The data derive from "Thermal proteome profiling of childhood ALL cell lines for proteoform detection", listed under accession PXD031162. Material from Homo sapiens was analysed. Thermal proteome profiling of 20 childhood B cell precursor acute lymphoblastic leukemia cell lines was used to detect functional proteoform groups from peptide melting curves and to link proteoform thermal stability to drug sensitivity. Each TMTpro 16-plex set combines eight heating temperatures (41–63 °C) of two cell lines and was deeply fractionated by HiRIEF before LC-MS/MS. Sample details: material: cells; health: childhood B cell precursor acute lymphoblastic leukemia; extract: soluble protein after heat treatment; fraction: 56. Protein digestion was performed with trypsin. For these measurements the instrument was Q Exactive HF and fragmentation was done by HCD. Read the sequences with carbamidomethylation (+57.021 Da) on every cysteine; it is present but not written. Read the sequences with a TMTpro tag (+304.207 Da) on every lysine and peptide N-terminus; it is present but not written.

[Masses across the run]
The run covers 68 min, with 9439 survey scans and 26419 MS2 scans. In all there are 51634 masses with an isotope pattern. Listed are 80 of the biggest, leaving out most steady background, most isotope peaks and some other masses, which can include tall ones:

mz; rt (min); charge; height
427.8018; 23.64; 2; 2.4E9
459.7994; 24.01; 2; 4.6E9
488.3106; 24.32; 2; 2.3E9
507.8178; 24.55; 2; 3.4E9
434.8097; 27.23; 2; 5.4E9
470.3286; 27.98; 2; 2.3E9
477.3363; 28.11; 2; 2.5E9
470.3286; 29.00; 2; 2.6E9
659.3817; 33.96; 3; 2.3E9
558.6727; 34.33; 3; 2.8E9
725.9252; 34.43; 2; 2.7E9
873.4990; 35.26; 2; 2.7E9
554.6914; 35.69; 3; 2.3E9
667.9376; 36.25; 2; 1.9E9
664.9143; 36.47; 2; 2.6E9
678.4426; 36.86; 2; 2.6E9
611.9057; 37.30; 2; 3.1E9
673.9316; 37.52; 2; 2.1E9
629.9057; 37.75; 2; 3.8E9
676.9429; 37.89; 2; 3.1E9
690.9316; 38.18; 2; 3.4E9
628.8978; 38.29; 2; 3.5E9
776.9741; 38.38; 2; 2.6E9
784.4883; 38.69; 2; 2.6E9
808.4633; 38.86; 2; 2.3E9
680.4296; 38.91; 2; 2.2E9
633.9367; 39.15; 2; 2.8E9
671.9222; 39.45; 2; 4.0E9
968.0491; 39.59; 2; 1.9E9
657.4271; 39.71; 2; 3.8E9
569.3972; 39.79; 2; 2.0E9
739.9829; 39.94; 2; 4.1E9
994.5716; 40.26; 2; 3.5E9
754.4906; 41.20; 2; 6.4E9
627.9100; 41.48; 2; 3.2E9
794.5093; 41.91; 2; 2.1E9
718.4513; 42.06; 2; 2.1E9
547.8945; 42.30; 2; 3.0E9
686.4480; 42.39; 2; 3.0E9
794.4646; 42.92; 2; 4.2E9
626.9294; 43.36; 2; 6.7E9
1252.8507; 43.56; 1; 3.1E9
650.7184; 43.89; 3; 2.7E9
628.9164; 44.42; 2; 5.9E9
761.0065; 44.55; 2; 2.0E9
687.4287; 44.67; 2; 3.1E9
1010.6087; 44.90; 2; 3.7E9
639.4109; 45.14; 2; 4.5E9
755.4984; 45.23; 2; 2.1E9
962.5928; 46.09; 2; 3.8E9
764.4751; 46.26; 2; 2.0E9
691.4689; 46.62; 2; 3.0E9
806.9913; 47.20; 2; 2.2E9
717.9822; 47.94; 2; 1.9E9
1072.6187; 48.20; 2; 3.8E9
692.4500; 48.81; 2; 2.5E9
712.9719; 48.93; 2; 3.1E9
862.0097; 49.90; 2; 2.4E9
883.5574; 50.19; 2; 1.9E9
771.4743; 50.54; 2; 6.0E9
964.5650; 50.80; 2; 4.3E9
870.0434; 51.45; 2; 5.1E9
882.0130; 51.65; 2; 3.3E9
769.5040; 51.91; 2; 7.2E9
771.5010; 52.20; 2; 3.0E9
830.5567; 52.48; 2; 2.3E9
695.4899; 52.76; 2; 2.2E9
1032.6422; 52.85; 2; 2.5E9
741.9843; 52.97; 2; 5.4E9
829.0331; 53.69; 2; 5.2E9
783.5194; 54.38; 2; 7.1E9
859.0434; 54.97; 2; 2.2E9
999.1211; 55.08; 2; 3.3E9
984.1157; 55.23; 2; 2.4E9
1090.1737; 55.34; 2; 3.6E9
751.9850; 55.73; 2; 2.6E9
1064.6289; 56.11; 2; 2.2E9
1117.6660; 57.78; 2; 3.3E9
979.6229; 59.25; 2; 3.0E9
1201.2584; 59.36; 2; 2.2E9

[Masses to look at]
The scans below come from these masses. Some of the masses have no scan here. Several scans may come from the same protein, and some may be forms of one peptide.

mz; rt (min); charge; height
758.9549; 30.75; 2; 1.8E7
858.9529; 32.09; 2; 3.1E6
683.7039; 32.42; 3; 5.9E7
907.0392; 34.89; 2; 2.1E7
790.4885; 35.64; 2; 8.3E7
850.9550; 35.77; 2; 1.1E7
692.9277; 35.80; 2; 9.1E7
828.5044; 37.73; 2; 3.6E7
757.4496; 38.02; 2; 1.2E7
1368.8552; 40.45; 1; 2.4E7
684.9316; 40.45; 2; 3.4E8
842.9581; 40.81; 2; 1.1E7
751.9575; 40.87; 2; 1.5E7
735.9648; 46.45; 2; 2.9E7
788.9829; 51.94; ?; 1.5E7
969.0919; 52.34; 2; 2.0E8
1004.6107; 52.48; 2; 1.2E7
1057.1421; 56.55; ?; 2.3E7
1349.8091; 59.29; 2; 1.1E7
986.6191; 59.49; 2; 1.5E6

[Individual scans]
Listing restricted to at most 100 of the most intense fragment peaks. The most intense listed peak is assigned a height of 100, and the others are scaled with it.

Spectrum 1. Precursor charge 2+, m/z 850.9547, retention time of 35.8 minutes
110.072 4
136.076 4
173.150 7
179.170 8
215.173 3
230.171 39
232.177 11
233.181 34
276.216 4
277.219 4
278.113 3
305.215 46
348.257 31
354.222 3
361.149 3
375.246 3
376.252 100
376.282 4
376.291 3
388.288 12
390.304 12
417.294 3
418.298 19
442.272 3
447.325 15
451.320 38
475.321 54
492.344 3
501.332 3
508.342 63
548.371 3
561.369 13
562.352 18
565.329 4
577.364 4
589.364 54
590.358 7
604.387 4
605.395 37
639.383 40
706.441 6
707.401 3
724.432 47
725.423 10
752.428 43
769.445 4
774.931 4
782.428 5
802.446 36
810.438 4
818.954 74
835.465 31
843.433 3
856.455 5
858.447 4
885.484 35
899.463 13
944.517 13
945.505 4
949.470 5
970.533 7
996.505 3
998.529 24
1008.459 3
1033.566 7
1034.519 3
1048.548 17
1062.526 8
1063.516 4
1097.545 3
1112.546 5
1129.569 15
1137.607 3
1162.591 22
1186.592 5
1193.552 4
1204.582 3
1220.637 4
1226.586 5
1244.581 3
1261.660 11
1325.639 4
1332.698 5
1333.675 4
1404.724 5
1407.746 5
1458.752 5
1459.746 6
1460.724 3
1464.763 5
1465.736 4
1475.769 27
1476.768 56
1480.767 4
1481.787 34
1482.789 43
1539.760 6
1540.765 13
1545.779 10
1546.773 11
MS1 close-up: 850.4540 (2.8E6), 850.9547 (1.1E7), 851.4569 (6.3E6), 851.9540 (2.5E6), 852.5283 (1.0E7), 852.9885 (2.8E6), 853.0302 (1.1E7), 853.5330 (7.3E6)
Labelled peaks: 136.076 -> imm(Y), 305.215 -> tag ion, 348.257 -> a1, 376.252 -> b1, 447.325 -> a2, 451.320 -> y1, 475.321 -> b2, 508.342 -> y2, 561.369 -> a3, 589.364 -> b3, 639.383 -> y3, 724.432 -> a4, 752.428 -> b4, 802.446 -> y4, 818.954 -> precursor-CH4SO 2+, 835.465 -> b5-CH4SO, 885.484 -> y5-CH4SO, 899.463 -> b5, 998.529 -> b6-CH4SO, 1048.548 -> y6-CH4SO, 1062.526 -> b6, 1112.546 -> y6, 1129.569 -> b7-CH4SO, 1162.591 -> y7-CH4SO, 1186.592 -> b8-CH4SO, 1226.586 -> y7, 1261.660 -> y8-CH4SO
Best hit: AVNYM(ox)YMGK (confidence 0.99)
Protein: Prostaglandin reductase 3 (PTGR3, Q8N4Q0)

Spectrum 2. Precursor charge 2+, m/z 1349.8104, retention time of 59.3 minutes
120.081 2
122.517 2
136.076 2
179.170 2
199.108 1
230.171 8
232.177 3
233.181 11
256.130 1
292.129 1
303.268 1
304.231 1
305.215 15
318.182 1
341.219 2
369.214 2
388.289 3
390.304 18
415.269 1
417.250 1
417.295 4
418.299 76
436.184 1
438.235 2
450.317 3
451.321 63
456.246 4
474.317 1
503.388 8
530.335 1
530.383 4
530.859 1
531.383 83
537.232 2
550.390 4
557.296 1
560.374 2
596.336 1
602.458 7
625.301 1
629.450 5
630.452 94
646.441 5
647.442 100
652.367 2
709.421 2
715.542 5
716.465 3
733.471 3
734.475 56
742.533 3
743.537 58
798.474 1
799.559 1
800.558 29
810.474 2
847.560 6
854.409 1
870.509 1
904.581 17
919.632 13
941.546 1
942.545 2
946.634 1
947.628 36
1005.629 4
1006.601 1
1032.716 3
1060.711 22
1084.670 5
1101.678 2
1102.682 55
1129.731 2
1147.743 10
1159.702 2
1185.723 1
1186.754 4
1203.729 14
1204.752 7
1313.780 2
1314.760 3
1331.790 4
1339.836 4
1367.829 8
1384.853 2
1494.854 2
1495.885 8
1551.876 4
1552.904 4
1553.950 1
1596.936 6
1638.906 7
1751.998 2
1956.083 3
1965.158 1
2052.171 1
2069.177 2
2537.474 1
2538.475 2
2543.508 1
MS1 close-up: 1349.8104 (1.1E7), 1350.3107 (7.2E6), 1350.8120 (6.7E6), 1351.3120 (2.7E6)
Labelled peaks: 120.081 -> imm(F), 136.076 -> imm(Y), 199.108 -> internal-TP, 256.130 -> internal-PTG, 292.129 -> internal-YQ, 305.215 -> tag ion, 318.182 -> internal-IGF, 369.214 -> internal-PTGL, 390.304 -> a1, 417.250 -> internal-VIGF, 418.299 -> b1, 436.184 -> internal-SGYQ, 451.321 -> y1, 456.246 -> internal-PTGLS, 503.388 -> a2, 531.383 -> b2, 550.390 -> y2, 602.458 -> a3, 630.452 -> b3, 647.442 -> y3, 715.542 -> a4, 716.465 -> y4-H2O, 734.475 -> y4, 743.537 -> b4, 800.558 -> b5, 847.560 -> y5, 904.581 -> y6, 919.632 -> a6, 947.628 -> b6, 1005.629 -> y7, 1032.716 -> a7, 1060.711 -> b7, 1084.670 -> y8-H2O, 1102.682 -> y8, 1129.731 -> b8-H2O, 1147.743 -> b8, 1185.723 -> y9-H2O, 1186.754 -> b9-H2O, 1203.729 -> y9, 1313.780 -> y10-H2O, 1314.760 -> y10-NH3, 1331.790 -> y10, 1339.836 -> a10, 1367.829 -> b10, 1494.854 -> y11, 1495.885 -> b11, 1551.876 -> y12, 1596.936 -> b12, 1638.906 -> y13, 1751.998 -> y14, 1956.083 -> y16, 1965.158 -> b16, 2052.171 -> b17, 2069.177 -> y17
Best hit: LIVIGFISGYQTPTGLSPVK (confidence 0.99)
Protein: Prostaglandin reductase 3 (PTGR3, Q8N4Q0)

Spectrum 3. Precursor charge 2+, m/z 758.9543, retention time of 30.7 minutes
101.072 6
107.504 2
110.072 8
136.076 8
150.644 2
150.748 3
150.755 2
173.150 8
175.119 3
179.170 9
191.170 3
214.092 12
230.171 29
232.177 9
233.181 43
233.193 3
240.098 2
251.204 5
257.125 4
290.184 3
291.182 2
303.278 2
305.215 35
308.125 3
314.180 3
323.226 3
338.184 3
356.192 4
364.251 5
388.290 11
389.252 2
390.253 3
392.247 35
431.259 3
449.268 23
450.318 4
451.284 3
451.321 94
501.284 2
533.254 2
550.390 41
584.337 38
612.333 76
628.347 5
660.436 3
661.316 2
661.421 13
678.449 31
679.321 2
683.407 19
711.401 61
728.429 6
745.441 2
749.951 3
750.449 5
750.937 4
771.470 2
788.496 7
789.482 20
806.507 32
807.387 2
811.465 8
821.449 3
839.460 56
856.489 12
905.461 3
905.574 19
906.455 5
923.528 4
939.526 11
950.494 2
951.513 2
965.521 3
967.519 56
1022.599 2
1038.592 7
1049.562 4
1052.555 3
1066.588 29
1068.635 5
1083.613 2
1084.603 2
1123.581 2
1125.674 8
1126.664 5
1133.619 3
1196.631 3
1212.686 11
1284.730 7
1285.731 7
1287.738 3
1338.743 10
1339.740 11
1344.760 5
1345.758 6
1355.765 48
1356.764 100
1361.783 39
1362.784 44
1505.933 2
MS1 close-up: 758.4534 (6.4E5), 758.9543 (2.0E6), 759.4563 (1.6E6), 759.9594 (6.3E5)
Labelled peaks: 101.072 -> imm(Q), 136.076 -> imm(Y), 257.125 -> internal-QQ, 305.215 -> tag ion, 356.192 -> internal-VQQ, 364.251 -> a1, 392.247 -> b1, 431.259 -> b2-H2O, 449.268 -> b2, 451.321 -> y1, 550.390 -> y2, 584.337 -> a3, 612.333 -> b3, 660.436 -> y3-H2O, 661.421 -> y3-NH3, 678.449 -> y3, 683.407 -> a4, 711.401 -> b4, 749.951 -> precursor-H2O 2+, 750.449 -> precursor-H2O 2+ M+1, 788.496 -> y4-H2O, 789.482 -> y4-NH3, 806.507 -> y4, 811.465 -> a5, 821.449 -> b5-H2O, 839.460 -> b5, 905.574 -> y5, 939.526 -> a6, 950.494 -> b6-NH3, 967.519 -> b6, 1038.592 -> a7, 1049.562 -> b7-NH3, 1066.588 -> b7, 1068.635 -> y6
Best hit: SGYVQQVK (confidence 0.99)
Protein: Fumarate hydratase, mitochondrial (FH, P07954)

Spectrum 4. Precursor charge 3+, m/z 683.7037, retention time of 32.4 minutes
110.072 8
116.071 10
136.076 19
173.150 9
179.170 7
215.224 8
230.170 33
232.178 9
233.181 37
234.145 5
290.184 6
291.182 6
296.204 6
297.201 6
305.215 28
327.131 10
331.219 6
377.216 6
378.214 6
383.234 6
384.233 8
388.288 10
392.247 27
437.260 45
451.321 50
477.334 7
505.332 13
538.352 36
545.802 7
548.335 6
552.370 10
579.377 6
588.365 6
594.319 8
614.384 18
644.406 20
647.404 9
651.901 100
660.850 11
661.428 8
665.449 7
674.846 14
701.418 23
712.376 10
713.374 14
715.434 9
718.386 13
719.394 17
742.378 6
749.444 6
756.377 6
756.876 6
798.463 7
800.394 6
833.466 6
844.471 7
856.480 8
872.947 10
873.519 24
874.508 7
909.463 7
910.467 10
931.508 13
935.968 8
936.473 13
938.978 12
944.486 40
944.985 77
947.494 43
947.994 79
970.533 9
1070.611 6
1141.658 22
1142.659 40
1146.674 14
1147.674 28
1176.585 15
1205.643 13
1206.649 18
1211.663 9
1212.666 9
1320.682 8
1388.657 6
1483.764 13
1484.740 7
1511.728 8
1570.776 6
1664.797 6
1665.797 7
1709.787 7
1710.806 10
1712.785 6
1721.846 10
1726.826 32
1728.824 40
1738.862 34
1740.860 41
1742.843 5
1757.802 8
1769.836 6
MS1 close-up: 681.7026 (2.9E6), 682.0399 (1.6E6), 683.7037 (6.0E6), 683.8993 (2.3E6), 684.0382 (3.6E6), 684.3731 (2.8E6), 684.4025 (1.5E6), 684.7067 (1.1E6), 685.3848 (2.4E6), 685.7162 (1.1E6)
Labelled peaks: 136.076 -> imm(Y), 305.215 -> tag ion, 327.131 -> internal-PDN, 331.219 -> b3 2+, 392.247 -> b1, 437.260 -> b5 2+, 451.321 -> y1, 477.334 -> a2, 505.332 -> b2, 538.352 -> y2, 594.319 -> b8-H2O 2+, 644.406 -> b3-NH3, 661.428 -> b3, 674.846 -> b9 2+, 701.418 -> y3, 756.377 -> b10 2+, 756.876 -> b10 2+ M+1, 844.471 -> y4, 856.480 -> b5-NH3, 873.519 -> b5, 931.508 -> y5, 970.533 -> b6-NH3, 1176.585 -> y7, 1205.643 -> b8, 1206.649 -> b8 M+1, 1388.657 -> y9, 1483.764 -> a10, 1511.728 -> b10
Best hit: SIRPDNMSE(me)YSK (confidence 0.90)
Protein: Histone deacetylase 1 (HDAC1, Q13547) (or a close relative)

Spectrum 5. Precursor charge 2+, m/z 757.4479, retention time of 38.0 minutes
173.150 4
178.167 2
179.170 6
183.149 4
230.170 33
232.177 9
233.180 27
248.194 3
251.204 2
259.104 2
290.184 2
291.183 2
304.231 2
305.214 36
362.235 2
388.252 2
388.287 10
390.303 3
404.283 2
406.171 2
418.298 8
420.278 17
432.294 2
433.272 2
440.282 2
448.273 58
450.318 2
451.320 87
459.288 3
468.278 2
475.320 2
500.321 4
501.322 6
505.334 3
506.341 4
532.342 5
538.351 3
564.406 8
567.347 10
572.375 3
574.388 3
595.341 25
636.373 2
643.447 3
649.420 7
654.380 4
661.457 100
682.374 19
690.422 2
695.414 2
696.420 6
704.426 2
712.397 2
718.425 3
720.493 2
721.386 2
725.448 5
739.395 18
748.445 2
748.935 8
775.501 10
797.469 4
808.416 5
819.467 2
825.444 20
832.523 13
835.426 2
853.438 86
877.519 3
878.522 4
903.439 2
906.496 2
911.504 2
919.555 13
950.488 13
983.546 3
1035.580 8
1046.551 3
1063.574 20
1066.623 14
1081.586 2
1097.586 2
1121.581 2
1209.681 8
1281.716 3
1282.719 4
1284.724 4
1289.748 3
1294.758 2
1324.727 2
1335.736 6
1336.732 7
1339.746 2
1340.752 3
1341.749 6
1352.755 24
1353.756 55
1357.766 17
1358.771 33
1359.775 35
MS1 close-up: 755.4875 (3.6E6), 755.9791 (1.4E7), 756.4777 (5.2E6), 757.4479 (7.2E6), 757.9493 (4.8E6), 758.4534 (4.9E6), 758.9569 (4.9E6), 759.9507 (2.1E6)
Labelled peaks: 259.104 -> internal-SGN, 305.214 -> tag ion, 388.252 -> y4 2+, 406.171 -> internal-FSGN, 420.278 -> a1, 448.273 -> b1, 451.320 -> y1, 564.406 -> y2, 567.347 -> a2, 595.341 -> b2, 643.447 -> y3-H2O, 654.380 -> a3, 661.457 -> y3, 682.374 -> b3, 721.386 -> b4-H2O, 739.395 -> b4, 748.445 -> precursor-H2O 2+, 748.935 -> precursor-NH3 2+, 775.501 -> y4, 825.444 -> a5, 832.523 -> y5, 835.426 -> b5-H2O, 853.438 -> b5, 919.555 -> y6, 950.488 -> b6, 1035.580 -> a7, 1046.551 -> b7-NH3, 1063.574 -> b7, 1066.623 -> y7
Best hit: E(me)FSGNPIK (confidence 0.90)
Protein: RNA-binding protein FUS (FUS, P35637)

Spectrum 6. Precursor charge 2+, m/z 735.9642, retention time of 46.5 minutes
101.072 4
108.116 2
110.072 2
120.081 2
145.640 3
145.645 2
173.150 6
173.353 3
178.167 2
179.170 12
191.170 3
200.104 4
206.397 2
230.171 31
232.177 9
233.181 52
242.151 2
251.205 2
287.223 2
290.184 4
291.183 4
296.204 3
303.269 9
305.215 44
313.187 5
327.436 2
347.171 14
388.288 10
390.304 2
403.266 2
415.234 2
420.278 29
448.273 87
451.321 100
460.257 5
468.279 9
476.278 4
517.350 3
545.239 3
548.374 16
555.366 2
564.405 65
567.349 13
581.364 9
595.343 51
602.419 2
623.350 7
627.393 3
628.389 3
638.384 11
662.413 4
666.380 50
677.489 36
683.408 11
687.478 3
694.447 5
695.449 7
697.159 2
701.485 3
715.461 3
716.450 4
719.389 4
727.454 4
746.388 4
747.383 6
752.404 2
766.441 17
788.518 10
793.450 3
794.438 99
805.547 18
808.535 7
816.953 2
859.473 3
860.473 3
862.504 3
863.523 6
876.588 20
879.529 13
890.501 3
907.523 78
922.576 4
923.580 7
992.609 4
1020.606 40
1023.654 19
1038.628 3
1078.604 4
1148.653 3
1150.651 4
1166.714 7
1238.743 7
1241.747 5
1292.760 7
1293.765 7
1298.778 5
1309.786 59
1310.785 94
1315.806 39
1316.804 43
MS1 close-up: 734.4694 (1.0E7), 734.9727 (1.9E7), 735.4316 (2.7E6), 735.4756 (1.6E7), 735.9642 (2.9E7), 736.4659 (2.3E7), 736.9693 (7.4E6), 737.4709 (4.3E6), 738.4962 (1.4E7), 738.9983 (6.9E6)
Labelled peaks: 101.072 -> imm(Q), 120.081 -> imm(F), 200.104 -> internal-AQ, 242.151 -> internal-QI, 305.215 -> tag ion, 313.187 -> internal-AQI, 347.171 -> internal-FAQ, 420.278 -> a1, 448.273 -> b1, 451.321 -> y1, 460.257 -> internal-FAQI, 564.405 -> y2, 567.349 -> a2, 595.343 -> b2, 638.384 -> a3, 666.380 -> b3, 677.489 -> y3, 727.454 -> precursor-NH3 2+, 766.441 -> a4, 788.518 -> y4-NH3, 794.438 -> b4, 805.547 -> y4, 876.588 -> y5, 879.529 -> a5, 890.501 -> b5-NH3, 907.523 -> b5, 992.609 -> a6, 1020.606 -> b6, 1023.654 -> y6
Best hit: E(me)FAQIIK (confidence 0.90)
Protein: Fumarate hydratase, mitochondrial (FH, P07954) (or a close relative)

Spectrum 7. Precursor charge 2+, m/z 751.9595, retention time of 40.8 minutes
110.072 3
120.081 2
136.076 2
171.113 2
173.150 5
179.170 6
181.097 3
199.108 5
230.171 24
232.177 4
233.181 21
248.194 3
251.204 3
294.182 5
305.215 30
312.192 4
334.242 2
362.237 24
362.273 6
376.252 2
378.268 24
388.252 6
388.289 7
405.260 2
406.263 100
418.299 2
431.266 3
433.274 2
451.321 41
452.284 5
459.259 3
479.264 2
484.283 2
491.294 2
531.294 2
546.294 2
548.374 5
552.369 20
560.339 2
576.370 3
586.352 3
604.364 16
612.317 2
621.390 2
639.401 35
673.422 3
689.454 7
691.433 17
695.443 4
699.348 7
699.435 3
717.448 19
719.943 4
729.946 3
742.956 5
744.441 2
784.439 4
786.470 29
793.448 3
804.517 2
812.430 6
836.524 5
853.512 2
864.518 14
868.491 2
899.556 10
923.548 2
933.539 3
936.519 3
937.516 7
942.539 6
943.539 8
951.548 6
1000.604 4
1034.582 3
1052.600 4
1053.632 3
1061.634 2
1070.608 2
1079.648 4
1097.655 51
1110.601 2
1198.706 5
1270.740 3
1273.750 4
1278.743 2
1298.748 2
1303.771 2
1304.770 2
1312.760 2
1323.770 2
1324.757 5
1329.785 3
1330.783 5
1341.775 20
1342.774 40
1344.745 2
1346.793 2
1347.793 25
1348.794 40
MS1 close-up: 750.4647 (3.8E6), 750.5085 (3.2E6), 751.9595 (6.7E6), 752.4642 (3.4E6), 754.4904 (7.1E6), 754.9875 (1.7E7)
Labelled peaks: 120.081 -> imm(F), 171.113 -> internal-PT-CO, 181.097 -> internal-PT-H2O, 199.108 -> internal-PT, 294.182 -> internal-PTL-H2O, 305.215 -> tag ion, 312.192 -> internal-PTL, 378.268 -> a1, 406.263 -> b1, 451.321 -> y1, 459.259 -> internal-PTLF, 546.294 -> internal-PTLFS, 552.369 -> y2, 576.370 -> a3, 586.352 -> b3-H2O, 604.364 -> b3, 621.390 -> y3-H2O, 639.401 -> y3, 689.454 -> a4, 699.435 -> b4-H2O, 717.448 -> b4, 742.956 -> precursor-H2O 2+, 786.470 -> y4, 836.524 -> a5, 864.518 -> b5, 899.556 -> y5, 933.539 -> b6-H2O, 951.548 -> b6, 1000.604 -> y6, 1034.582 -> b7-H2O, 1052.600 -> b7, 1079.648 -> y7-H2O, 1097.655 -> y7
Best hit: TPTLFSTK (confidence 0.99)
Protein: Threonine--tRNA ligase, mitochondrial (TARS2, Q9BW92)

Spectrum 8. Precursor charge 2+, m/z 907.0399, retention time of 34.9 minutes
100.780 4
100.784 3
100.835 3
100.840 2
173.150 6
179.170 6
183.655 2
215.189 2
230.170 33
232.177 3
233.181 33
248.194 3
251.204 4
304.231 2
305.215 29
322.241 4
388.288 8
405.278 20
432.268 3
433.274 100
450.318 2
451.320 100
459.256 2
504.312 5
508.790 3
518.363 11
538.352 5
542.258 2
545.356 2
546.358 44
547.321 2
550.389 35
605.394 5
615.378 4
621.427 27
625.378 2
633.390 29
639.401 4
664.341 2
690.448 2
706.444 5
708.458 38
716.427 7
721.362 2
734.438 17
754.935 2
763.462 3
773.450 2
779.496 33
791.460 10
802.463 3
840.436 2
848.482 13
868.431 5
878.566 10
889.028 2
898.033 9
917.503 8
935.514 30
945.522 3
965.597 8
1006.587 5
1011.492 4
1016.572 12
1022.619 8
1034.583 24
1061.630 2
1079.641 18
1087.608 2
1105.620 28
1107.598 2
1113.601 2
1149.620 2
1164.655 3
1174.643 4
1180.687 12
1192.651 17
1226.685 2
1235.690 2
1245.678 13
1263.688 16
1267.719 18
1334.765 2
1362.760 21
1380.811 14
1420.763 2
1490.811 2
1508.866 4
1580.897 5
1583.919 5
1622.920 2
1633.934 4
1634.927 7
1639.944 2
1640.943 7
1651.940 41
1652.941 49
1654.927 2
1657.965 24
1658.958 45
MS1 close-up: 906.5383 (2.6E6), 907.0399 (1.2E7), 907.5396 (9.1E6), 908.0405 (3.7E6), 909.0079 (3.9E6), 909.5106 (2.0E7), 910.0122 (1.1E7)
Labelled peaks: 305.215 -> tag ion, 405.278 -> a1, 433.274 -> b1, 451.320 -> y1, 518.363 -> a2, 546.358 -> b2, 550.389 -> y2, 605.394 -> a3, 615.378 -> b3-H2O, 621.427 -> y3, 633.390 -> b3, 690.448 -> y4-H2O, 706.444 -> a4, 708.458 -> y4, 716.427 -> b4-H2O, 734.438 -> b4, 763.462 -> a5, 773.450 -> b5-H2O, 779.496 -> y5, 791.460 -> b5, 848.482 -> b6, 878.566 -> y6, 898.033 -> precursor-H2O 2+, 917.503 -> b7-H2O, 935.514 -> b7, 965.597 -> y7, 1006.587 -> a8, 1016.572 -> b8-H2O, 1022.619 -> y8, 1034.583 -> b8, 1061.630 -> y9-H2O, 1079.641 -> y9, 1087.608 -> b9-H2O, 1105.620 -> b9, 1164.655 -> a10, 1174.643 -> b10-H2O, 1180.687 -> y10, 1192.651 -> b10, 1235.690 -> a11, 1245.678 -> b11-H2O, 1263.688 -> b11, 1267.719 -> y11, 1334.765 -> a12, 1362.760 -> b12, 1380.811 -> y12
Best hit: QLSTGGSVASAVK (confidence 0.99)
Protein: Histone deacetylase 1 (HDAC1, Q13547)

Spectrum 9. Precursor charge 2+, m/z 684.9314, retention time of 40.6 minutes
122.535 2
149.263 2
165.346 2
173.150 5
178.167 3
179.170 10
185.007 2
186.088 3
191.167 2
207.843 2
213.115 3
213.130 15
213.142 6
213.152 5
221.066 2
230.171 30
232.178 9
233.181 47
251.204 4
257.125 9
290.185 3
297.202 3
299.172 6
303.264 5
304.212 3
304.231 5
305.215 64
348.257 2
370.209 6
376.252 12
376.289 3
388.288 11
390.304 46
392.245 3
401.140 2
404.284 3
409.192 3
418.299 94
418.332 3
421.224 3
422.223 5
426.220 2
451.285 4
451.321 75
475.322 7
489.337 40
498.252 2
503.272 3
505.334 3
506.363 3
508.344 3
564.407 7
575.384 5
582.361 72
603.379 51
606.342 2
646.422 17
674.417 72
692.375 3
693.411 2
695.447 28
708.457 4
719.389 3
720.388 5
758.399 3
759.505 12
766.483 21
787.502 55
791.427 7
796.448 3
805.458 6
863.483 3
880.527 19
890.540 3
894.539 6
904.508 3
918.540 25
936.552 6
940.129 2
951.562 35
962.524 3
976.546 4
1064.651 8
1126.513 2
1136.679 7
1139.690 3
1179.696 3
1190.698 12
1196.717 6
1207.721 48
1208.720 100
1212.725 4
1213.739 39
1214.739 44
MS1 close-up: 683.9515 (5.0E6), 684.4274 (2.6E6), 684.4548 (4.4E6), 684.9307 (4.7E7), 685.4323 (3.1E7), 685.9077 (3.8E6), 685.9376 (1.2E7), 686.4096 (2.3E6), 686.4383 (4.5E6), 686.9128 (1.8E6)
Labelled peaks: 186.088 -> internal-AN, 257.125 -> internal-ANA, 299.172 -> internal-NAI, 305.215 -> tag ion, 370.209 -> internal-ANAI, 390.304 -> a1, 418.299 -> b1, 451.321 -> y1, 489.337 -> b2, 575.384 -> a3, 582.361 -> y2, 603.379 -> b3, 646.422 -> a4, 674.417 -> b4, 695.447 -> y3, 759.505 -> a5, 766.483 -> y4, 787.502 -> b5, 880.527 -> y5, 918.540 -> b6, 951.562 -> y6
Best hit: IANAIMK (confidence 0.99)
Protein: Fumarate hydratase, mitochondrial (FH, P07954)

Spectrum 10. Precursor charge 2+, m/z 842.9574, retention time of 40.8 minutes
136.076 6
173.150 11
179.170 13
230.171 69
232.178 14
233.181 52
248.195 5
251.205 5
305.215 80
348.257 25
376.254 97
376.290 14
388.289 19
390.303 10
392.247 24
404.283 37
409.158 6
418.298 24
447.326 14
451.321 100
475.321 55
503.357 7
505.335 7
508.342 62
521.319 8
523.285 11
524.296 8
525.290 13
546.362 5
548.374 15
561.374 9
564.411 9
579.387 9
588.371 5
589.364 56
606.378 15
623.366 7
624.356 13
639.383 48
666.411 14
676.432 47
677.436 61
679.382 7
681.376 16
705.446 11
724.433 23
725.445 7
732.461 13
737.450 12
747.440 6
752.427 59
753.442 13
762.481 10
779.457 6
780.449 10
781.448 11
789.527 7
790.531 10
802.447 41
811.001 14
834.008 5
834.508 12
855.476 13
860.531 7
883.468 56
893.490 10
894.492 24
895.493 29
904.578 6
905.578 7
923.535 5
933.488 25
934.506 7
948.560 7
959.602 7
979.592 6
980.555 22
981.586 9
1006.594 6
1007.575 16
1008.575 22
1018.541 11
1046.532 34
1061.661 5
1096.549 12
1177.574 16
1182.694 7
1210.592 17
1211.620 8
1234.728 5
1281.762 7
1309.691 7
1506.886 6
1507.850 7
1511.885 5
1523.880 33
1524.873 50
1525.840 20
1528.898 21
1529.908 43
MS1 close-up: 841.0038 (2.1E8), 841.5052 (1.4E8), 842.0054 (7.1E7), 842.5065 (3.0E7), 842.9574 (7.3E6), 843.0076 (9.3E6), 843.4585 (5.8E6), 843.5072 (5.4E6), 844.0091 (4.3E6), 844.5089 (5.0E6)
Against scan 1, the neutral mass is about 15.99 Da lighter. Shared peaks include that scan's b1, b2, b3, b4, y1, y2, y3 and y4. Shifted by that mass: scan 1's b5 to 883.468, b6 to 1046.532, y6 to 1096.549, y7 to 1210.592.
Labelled peaks: 136.076 -> imm(Y), 305.215 -> tag ion, 348.257 -> a1, 376.254 -> b1, 409.158 -> internal-NYM, 447.326 -> a2, 451.321 -> y1, 475.321 -> b2, 508.342 -> y2, 561.374 -> a3, 589.364 -> b3, 639.383 -> y3, 724.433 -> a4, 752.427 -> b4, 802.447 -> y4, 855.476 -> a5, 883.468 -> b5, 933.488 -> y5, 1018.541 -> a6, 1046.532 -> b6, 1096.549 -> y6, 1177.574 -> b7, 1210.592 -> y7
Best hit: AVNYMYMGK (confidence 0.99)
Protein: Prostaglandin reductase 3 (PTGR3, Q8N4Q0)

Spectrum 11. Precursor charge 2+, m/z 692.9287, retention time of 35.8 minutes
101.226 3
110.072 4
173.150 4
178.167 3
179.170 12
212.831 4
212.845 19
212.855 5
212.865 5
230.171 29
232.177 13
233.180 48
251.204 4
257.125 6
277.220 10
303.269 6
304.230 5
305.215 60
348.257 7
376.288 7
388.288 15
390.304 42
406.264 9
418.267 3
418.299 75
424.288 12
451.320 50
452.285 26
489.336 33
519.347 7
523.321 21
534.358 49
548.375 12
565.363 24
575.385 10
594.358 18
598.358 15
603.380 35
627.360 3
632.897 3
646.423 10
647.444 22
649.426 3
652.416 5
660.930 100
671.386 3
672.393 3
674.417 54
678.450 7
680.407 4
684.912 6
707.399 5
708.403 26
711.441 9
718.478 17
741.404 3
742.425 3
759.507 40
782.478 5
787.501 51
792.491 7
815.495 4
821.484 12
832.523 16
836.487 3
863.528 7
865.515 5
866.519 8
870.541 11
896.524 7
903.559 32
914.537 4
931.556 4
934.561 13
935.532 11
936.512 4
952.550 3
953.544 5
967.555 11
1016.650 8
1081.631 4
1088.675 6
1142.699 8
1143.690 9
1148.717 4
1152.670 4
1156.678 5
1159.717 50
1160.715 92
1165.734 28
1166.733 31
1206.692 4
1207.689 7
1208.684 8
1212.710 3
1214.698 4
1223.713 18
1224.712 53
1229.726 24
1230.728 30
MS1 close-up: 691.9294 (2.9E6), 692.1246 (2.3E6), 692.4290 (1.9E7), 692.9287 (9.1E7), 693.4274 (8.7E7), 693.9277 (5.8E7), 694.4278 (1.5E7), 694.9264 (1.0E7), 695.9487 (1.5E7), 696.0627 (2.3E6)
Against scan 9, this peptide measures about 15.99 Da heavier. Shared peaks include scan 9's b1, b2, b3, b4, b5 and y1. Shifted by that mass: scan 9's y2 to 598.358, y3 to 711.441, y4 to 782.478, y5 to 896.524, y6 to 967.555.
Labelled peaks: 257.125 -> internal-ANA, 305.215 -> tag ion, 390.304 -> a1, 418.299 -> b1, 451.320 -> y1, 489.336 -> b2, 534.358 -> y2-CH4SO, 575.385 -> a3, 598.358 -> y2, 603.380 -> b3, 646.423 -> a4, 647.444 -> y3-CH4SO, 660.930 -> precursor-CH4SO 2+, 674.417 -> b4, 711.441 -> y3, 718.478 -> y4-CH4SO, 759.507 -> a5, 782.478 -> y4, 787.501 -> b5, 832.523 -> y5-CH4SO, 870.541 -> b6-CH4SO, 896.524 -> y5, 903.559 -> y6-CH4SO, 967.555 -> y6
Best hit: IANAIM(ox)K (confidence 0.99)
Protein: Fumarate hydratase, mitochondrial (FH, P07954)
Likely interfering peptide: FAANINK [z=2] - 523.321 -> b2, 565.363 -> y2, 594.358 -> b3, 678.450 -> y3, 708.403 -> b4, 792.491 -> y4, 821.484 -> b5, 863.528 -> y5, 934.561 -> y6, 935.532 -> b6

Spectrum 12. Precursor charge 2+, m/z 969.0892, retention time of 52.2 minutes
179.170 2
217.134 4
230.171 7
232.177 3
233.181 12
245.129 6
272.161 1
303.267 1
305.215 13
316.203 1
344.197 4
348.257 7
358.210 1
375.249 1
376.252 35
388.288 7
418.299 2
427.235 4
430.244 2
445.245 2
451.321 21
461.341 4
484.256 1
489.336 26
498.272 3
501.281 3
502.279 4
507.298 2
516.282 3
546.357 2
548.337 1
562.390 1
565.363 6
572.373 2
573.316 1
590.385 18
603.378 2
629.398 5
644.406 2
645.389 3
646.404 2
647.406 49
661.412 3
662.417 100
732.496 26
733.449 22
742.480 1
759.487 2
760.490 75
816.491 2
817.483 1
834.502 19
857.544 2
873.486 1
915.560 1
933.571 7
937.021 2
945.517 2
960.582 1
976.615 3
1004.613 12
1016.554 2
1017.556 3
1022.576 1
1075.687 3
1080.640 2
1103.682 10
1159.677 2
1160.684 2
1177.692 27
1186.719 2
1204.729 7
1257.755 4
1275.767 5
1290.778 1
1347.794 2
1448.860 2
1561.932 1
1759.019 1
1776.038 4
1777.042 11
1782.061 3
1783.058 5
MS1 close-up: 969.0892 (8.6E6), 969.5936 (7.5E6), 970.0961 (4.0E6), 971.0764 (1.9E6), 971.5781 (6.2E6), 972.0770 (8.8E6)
Labelled peaks: 217.134 -> internal-PF-CO, 245.129 -> internal-PF, 272.161 -> internal-LTG, 305.215 -> tag ion, 344.197 -> internal-PFV, 348.257 -> a1, 376.252 -> b1, 445.245 -> internal-PFVT, 451.321 -> y1, 461.341 -> a2, 489.336 -> b2, 516.282 -> internal-PFVTA, 548.337 -> y2-NH3, 562.390 -> a3, 565.363 -> y2, 572.373 -> b3-H2O, 590.385 -> b3, 629.398 -> b4-H2O, 644.406 -> y3-H2O, 645.389 -> y3-NH3, 647.406 -> b4, 662.417 -> y3, 732.496 -> a5, 733.449 -> y4, 742.480 -> b5-H2O, 760.490 -> b5, 816.491 -> y5-H2O, 817.483 -> y5-NH3, 834.502 -> y5, 857.544 -> b6, 915.560 -> y6-H2O, 933.571 -> y6, 960.582 -> precursor-NH3 2+, 976.615 -> a7, 1004.613 -> b7, 1075.687 -> a8, 1080.640 -> y7, 1103.682 -> b8, 1159.677 -> y8-H2O, 1160.684 -> y8-H2O M+1, 1177.692 -> y8, 1186.719 -> b9-H2O, 1204.729 -> b9, 1257.755 -> b10-H2O, 1275.767 -> b10, 1290.778 -> y9, 1347.794 -> y10, 1561.932 -> y12
Best hit: ALTGLPFVTAPNK (confidence 0.99)
Protein: Fumarate hydratase, mitochondrial (FH, P07954)

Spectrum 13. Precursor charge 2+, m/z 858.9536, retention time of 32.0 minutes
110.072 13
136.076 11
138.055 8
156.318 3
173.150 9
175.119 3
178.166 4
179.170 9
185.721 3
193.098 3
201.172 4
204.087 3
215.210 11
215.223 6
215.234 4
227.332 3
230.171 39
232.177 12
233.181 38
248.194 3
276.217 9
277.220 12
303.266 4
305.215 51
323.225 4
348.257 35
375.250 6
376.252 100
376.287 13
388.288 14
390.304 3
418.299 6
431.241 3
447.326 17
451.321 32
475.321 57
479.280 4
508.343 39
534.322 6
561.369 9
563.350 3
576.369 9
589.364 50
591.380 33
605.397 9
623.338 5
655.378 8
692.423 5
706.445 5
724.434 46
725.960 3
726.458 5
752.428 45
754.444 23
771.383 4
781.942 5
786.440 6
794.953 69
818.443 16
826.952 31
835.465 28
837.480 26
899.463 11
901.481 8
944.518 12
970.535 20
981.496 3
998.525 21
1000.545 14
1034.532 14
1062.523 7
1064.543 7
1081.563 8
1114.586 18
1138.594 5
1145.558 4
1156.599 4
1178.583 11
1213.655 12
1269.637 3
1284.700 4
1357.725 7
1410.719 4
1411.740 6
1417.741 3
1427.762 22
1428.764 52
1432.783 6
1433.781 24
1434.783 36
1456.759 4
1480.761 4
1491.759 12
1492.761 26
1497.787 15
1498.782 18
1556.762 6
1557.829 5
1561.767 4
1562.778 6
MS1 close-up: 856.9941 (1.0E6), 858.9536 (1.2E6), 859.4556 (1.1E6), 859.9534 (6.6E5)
Against scan 1, the neutral mass is about 16.00 Da heavier. Shared peaks include that scan's b1, b2, b3, b4, b5, b6, y1 and y2. Shifted by that mass: scan 1's y3 to 655.378, y4 to 818.443.
Labelled peaks: 136.076 -> imm(Y), 305.215 -> tag ion, 348.257 -> a1, 376.252 -> b1, 447.326 -> a2, 451.321 -> y1, 475.321 -> b2, 508.343 -> y2, 561.369 -> a3, 589.364 -> b3, 591.380 -> y3-CH4SO, 655.378 -> y3, 724.434 -> a4, 752.428 -> b4, 754.444 -> y4-CH4SO, 818.443 -> y4, 826.952 -> precursor-CH4SO 2+, 835.465 -> b5-CH4SO, 899.463 -> b5, 901.481 -> y5-CH4SO, 998.525 -> b6-CH4SO, 1034.532 -> a6, 1062.523 -> b6, 1064.543 -> y6-CH4SO, 1145.558 -> b7-CH4SO, 1178.583 -> y7-CH4SO
Best hit: AVNYM(ox)YM(ox)GK (confidence 0.99)
Protein: Prostaglandin reductase 3 (PTGR3, Q8N4Q0)

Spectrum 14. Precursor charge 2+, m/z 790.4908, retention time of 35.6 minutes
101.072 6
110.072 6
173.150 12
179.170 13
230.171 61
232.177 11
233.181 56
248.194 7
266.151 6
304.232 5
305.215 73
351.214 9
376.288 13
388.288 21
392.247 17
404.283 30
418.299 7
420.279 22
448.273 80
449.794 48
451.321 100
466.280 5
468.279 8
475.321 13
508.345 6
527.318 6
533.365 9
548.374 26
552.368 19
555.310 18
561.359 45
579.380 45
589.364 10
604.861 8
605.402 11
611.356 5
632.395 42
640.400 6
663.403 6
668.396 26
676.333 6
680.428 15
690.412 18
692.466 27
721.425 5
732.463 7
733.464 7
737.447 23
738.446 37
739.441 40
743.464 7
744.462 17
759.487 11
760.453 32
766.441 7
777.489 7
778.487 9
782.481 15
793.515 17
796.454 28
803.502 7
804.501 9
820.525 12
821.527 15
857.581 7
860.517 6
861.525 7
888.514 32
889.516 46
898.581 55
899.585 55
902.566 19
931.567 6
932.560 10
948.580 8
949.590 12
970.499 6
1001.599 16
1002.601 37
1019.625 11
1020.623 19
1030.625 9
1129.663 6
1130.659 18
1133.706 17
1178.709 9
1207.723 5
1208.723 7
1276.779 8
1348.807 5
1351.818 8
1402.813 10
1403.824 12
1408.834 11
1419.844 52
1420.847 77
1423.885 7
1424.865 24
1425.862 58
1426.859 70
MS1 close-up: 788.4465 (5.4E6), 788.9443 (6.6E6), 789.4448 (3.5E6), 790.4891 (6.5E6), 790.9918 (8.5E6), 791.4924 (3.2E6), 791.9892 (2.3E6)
Labelled peaks: 101.072 -> imm(Q), 305.215 -> tag ion, 420.279 -> a1, 448.273 -> b1, 451.321 -> y1, 466.280 -> y5-NH3 2+, 533.365 -> a2, 561.359 -> b2, 579.380 -> y2, 632.395 -> b3, 692.466 -> y3, 732.463 -> a4, 760.453 -> b4, 803.502 -> y4-NH3, 820.525 -> y4, 860.517 -> a5, 888.514 -> b5, 948.580 -> y5, 1001.599 -> b6, 1002.601 -> y6-NH3, 1019.625 -> y6, 1129.663 -> b7
Best hit: E(me)LAQQIQK (confidence 0.90)
Protein: Eukaryotic initiation factor 4A-I (EIF4A1, P60842) (or a close relative)

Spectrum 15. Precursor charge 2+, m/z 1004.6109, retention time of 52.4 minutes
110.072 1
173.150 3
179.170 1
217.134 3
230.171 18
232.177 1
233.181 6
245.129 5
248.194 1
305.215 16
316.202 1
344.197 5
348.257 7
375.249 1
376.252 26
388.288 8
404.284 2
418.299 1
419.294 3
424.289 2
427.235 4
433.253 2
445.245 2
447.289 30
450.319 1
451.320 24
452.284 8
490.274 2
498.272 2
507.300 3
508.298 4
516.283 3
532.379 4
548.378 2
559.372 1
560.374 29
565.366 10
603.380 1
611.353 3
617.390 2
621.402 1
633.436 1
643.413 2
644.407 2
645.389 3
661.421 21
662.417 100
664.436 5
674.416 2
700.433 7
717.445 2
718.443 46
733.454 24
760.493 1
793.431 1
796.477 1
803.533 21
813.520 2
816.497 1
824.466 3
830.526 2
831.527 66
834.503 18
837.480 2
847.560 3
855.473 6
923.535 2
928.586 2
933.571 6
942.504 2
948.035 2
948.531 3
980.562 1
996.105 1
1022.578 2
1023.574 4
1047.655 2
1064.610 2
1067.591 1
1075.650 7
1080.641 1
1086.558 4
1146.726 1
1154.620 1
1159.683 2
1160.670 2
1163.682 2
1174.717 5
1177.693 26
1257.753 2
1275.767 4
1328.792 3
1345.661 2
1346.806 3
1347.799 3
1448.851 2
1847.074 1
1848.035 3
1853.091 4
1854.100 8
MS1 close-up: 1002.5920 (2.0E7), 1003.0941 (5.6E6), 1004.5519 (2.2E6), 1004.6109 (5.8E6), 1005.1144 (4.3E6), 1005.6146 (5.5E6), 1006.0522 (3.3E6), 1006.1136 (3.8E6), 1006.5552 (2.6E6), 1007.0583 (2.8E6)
Compared with scan 12, this peptide measures about 71.04 Da heavier. The peaks in common include scan 12's y2, y3, y4, y5, y6, y7, y8 and y10. Shifted by that mass: scan 12's b2 to 560.374 (b3 here), b3 to 661.421 (b4 here), b4 to 718.443 (b5 here), b5 to 831.527 (b6 here), b6 to 928.586 (b7 here).
Labelled peaks: 217.134 -> internal-PF-CO, 245.129 -> internal-PF, 305.215 -> tag ion, 344.197 -> internal-PFV, 348.257 -> a1, 376.252 -> b1, 419.294 -> a2, 445.245 -> internal-PFVT, 447.289 -> b2, 451.320 -> y1, 516.283 -> internal-PFVTA, 532.379 -> a3, 560.374 -> b3, 565.366 -> y2, 643.413 -> b4-H2O, 644.407 -> y3-H2O, 645.389 -> y3-NH3, 661.421 -> b4, 662.417 -> y3, 700.433 -> b5-H2O, 718.443 -> b5, 733.454 -> y4, 803.533 -> a6, 813.520 -> b6-H2O, 816.497 -> y5-H2O, 831.527 -> b6, 834.503 -> y5, 928.586 -> b7, 933.571 -> y6, 996.105 -> precursor-NH3 2+, 1047.655 -> a8, 1075.650 -> b8, 1080.641 -> y7, 1146.726 -> a9, 1159.683 -> y8-H2O, 1160.670 -> y8-NH3, 1174.717 -> b9, 1177.693 -> y8, 1257.753 -> b10-H2O, 1275.767 -> b10, 1328.792 -> b11-H2O, 1346.806 -> b11, 1347.799 -> y10, 1448.851 -> y11
Best hit: AALTGLPFVTAPNK (confidence 0.99)
Protein: Fumarate hydratase, mitochondrial (FH, P07954)

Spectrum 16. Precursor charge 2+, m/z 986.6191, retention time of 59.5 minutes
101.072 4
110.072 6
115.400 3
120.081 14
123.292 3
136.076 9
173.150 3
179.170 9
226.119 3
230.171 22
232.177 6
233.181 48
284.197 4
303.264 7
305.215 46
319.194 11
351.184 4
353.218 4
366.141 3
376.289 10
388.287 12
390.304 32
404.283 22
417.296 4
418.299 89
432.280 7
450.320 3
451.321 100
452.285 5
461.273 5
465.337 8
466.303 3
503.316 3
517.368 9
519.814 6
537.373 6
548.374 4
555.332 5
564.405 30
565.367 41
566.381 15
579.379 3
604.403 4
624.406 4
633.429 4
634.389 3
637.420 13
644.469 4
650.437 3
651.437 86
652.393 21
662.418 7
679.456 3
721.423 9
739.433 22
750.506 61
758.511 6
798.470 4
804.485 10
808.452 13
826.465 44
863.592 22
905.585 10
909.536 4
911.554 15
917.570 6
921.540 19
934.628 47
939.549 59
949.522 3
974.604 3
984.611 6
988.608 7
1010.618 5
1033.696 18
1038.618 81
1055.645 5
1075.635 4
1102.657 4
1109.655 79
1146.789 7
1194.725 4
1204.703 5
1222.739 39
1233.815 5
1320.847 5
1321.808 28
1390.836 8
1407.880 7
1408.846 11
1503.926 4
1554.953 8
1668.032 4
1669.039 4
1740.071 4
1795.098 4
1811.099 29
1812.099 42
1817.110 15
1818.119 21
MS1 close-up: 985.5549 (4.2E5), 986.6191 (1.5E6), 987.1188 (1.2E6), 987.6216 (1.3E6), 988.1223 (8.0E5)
Labelled peaks: 120.081 -> imm(F), 284.197 -> internal-LVA, 305.215 -> tag ion, 390.304 -> a1, 418.299 -> b1, 451.321 -> y1, 537.373 -> a2, 564.405 -> y2, 565.367 -> b2, 624.406 -> a3, 633.429 -> y3-H2O, 634.389 -> b3-H2O, 651.437 -> y3, 721.423 -> b4-H2O, 739.433 -> b4, 750.506 -> y4, 798.470 -> a5, 808.452 -> b5-H2O, 826.465 -> b5, 863.592 -> y5, 911.554 -> a6, 921.540 -> b6-H2O, 934.628 -> y6, 939.549 -> b6, 1010.618 -> a7, 1033.696 -> y7, 1038.618 -> b7, 1109.655 -> b8, 1146.789 -> y8, 1222.739 -> b9, 1233.815 -> y9, 1320.847 -> y10, 1321.808 -> b10, 1390.836 -> b11-H2O, 1407.880 -> y11, 1408.846 -> b11, 1503.926 -> b12-H2O, 1554.953 -> y12
Best hit: LFSSSLVAIVSLK (confidence 0.99)
Protein: WD repeat domain phosphoinositide-interacting protein 2 (WIPI2, Q9Y4P8)

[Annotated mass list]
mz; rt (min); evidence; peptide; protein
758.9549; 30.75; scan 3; SGYVQQVK; FH
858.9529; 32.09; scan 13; AVNYM(ox)YM(ox)GK; PTGR3
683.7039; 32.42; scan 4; SIRPDNMSE(me)YSK; HDAC1 (or a close relative)
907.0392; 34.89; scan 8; QLSTGGSVASAVK; HDAC1
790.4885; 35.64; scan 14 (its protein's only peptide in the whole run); E(me)LAQQIQK; EIF4A1 (or a close relative) (rests on one peptide)
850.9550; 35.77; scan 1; AVNYM(ox)YMGK; PTGR3
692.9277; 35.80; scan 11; IANAIM(ox)K; FH
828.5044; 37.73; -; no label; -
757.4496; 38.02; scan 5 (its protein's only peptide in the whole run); E(me)FSGNPIK; FUS (rests on one peptide)
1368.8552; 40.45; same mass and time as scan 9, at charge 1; IANAIMK; FH
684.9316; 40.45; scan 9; IANAIMK; FH
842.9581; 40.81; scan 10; AVNYMYMGK; PTGR3
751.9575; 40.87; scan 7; TPTLFSTK; TARS2
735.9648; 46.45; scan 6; E(me)FAQIIK; FH (or a close relative)
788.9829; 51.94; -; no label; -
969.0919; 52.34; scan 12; ALTGLPFVTAPNK; FH
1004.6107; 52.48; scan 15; AALTGLPFVTAPNK; FH
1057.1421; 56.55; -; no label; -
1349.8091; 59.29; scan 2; LIVIGFISGYQTPTGLSPVK; PTGR3
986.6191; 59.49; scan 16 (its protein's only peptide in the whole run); LFSSSLVAIVSLK; WIPI2 (rests on one peptide)

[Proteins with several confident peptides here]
- Scans 1, 2, 10 and 13: 2 peptides of Prostaglandin reductase 3 (PTGR3, Q8N4Q0). These scans cover residues 266-285 and 352-360 of its 377 residues.
- Scans 3, 6, 9, 11, 12 and 15: 5 peptides of Fumarate hydratase, mitochondrial (FH, P07954). These scans cover residues 116-122, 224-230, 249-256 and 298-311 of its 510 residues. 1 of the peptides could also come from a close relative.
- Scans 4 and 8: 2 peptides of Histone deacetylase 1 (HDAC1, Q13547). These scans cover residues 78-89 and 111-123 of its 482 residues. 1 of the peptides could also come from a close relative.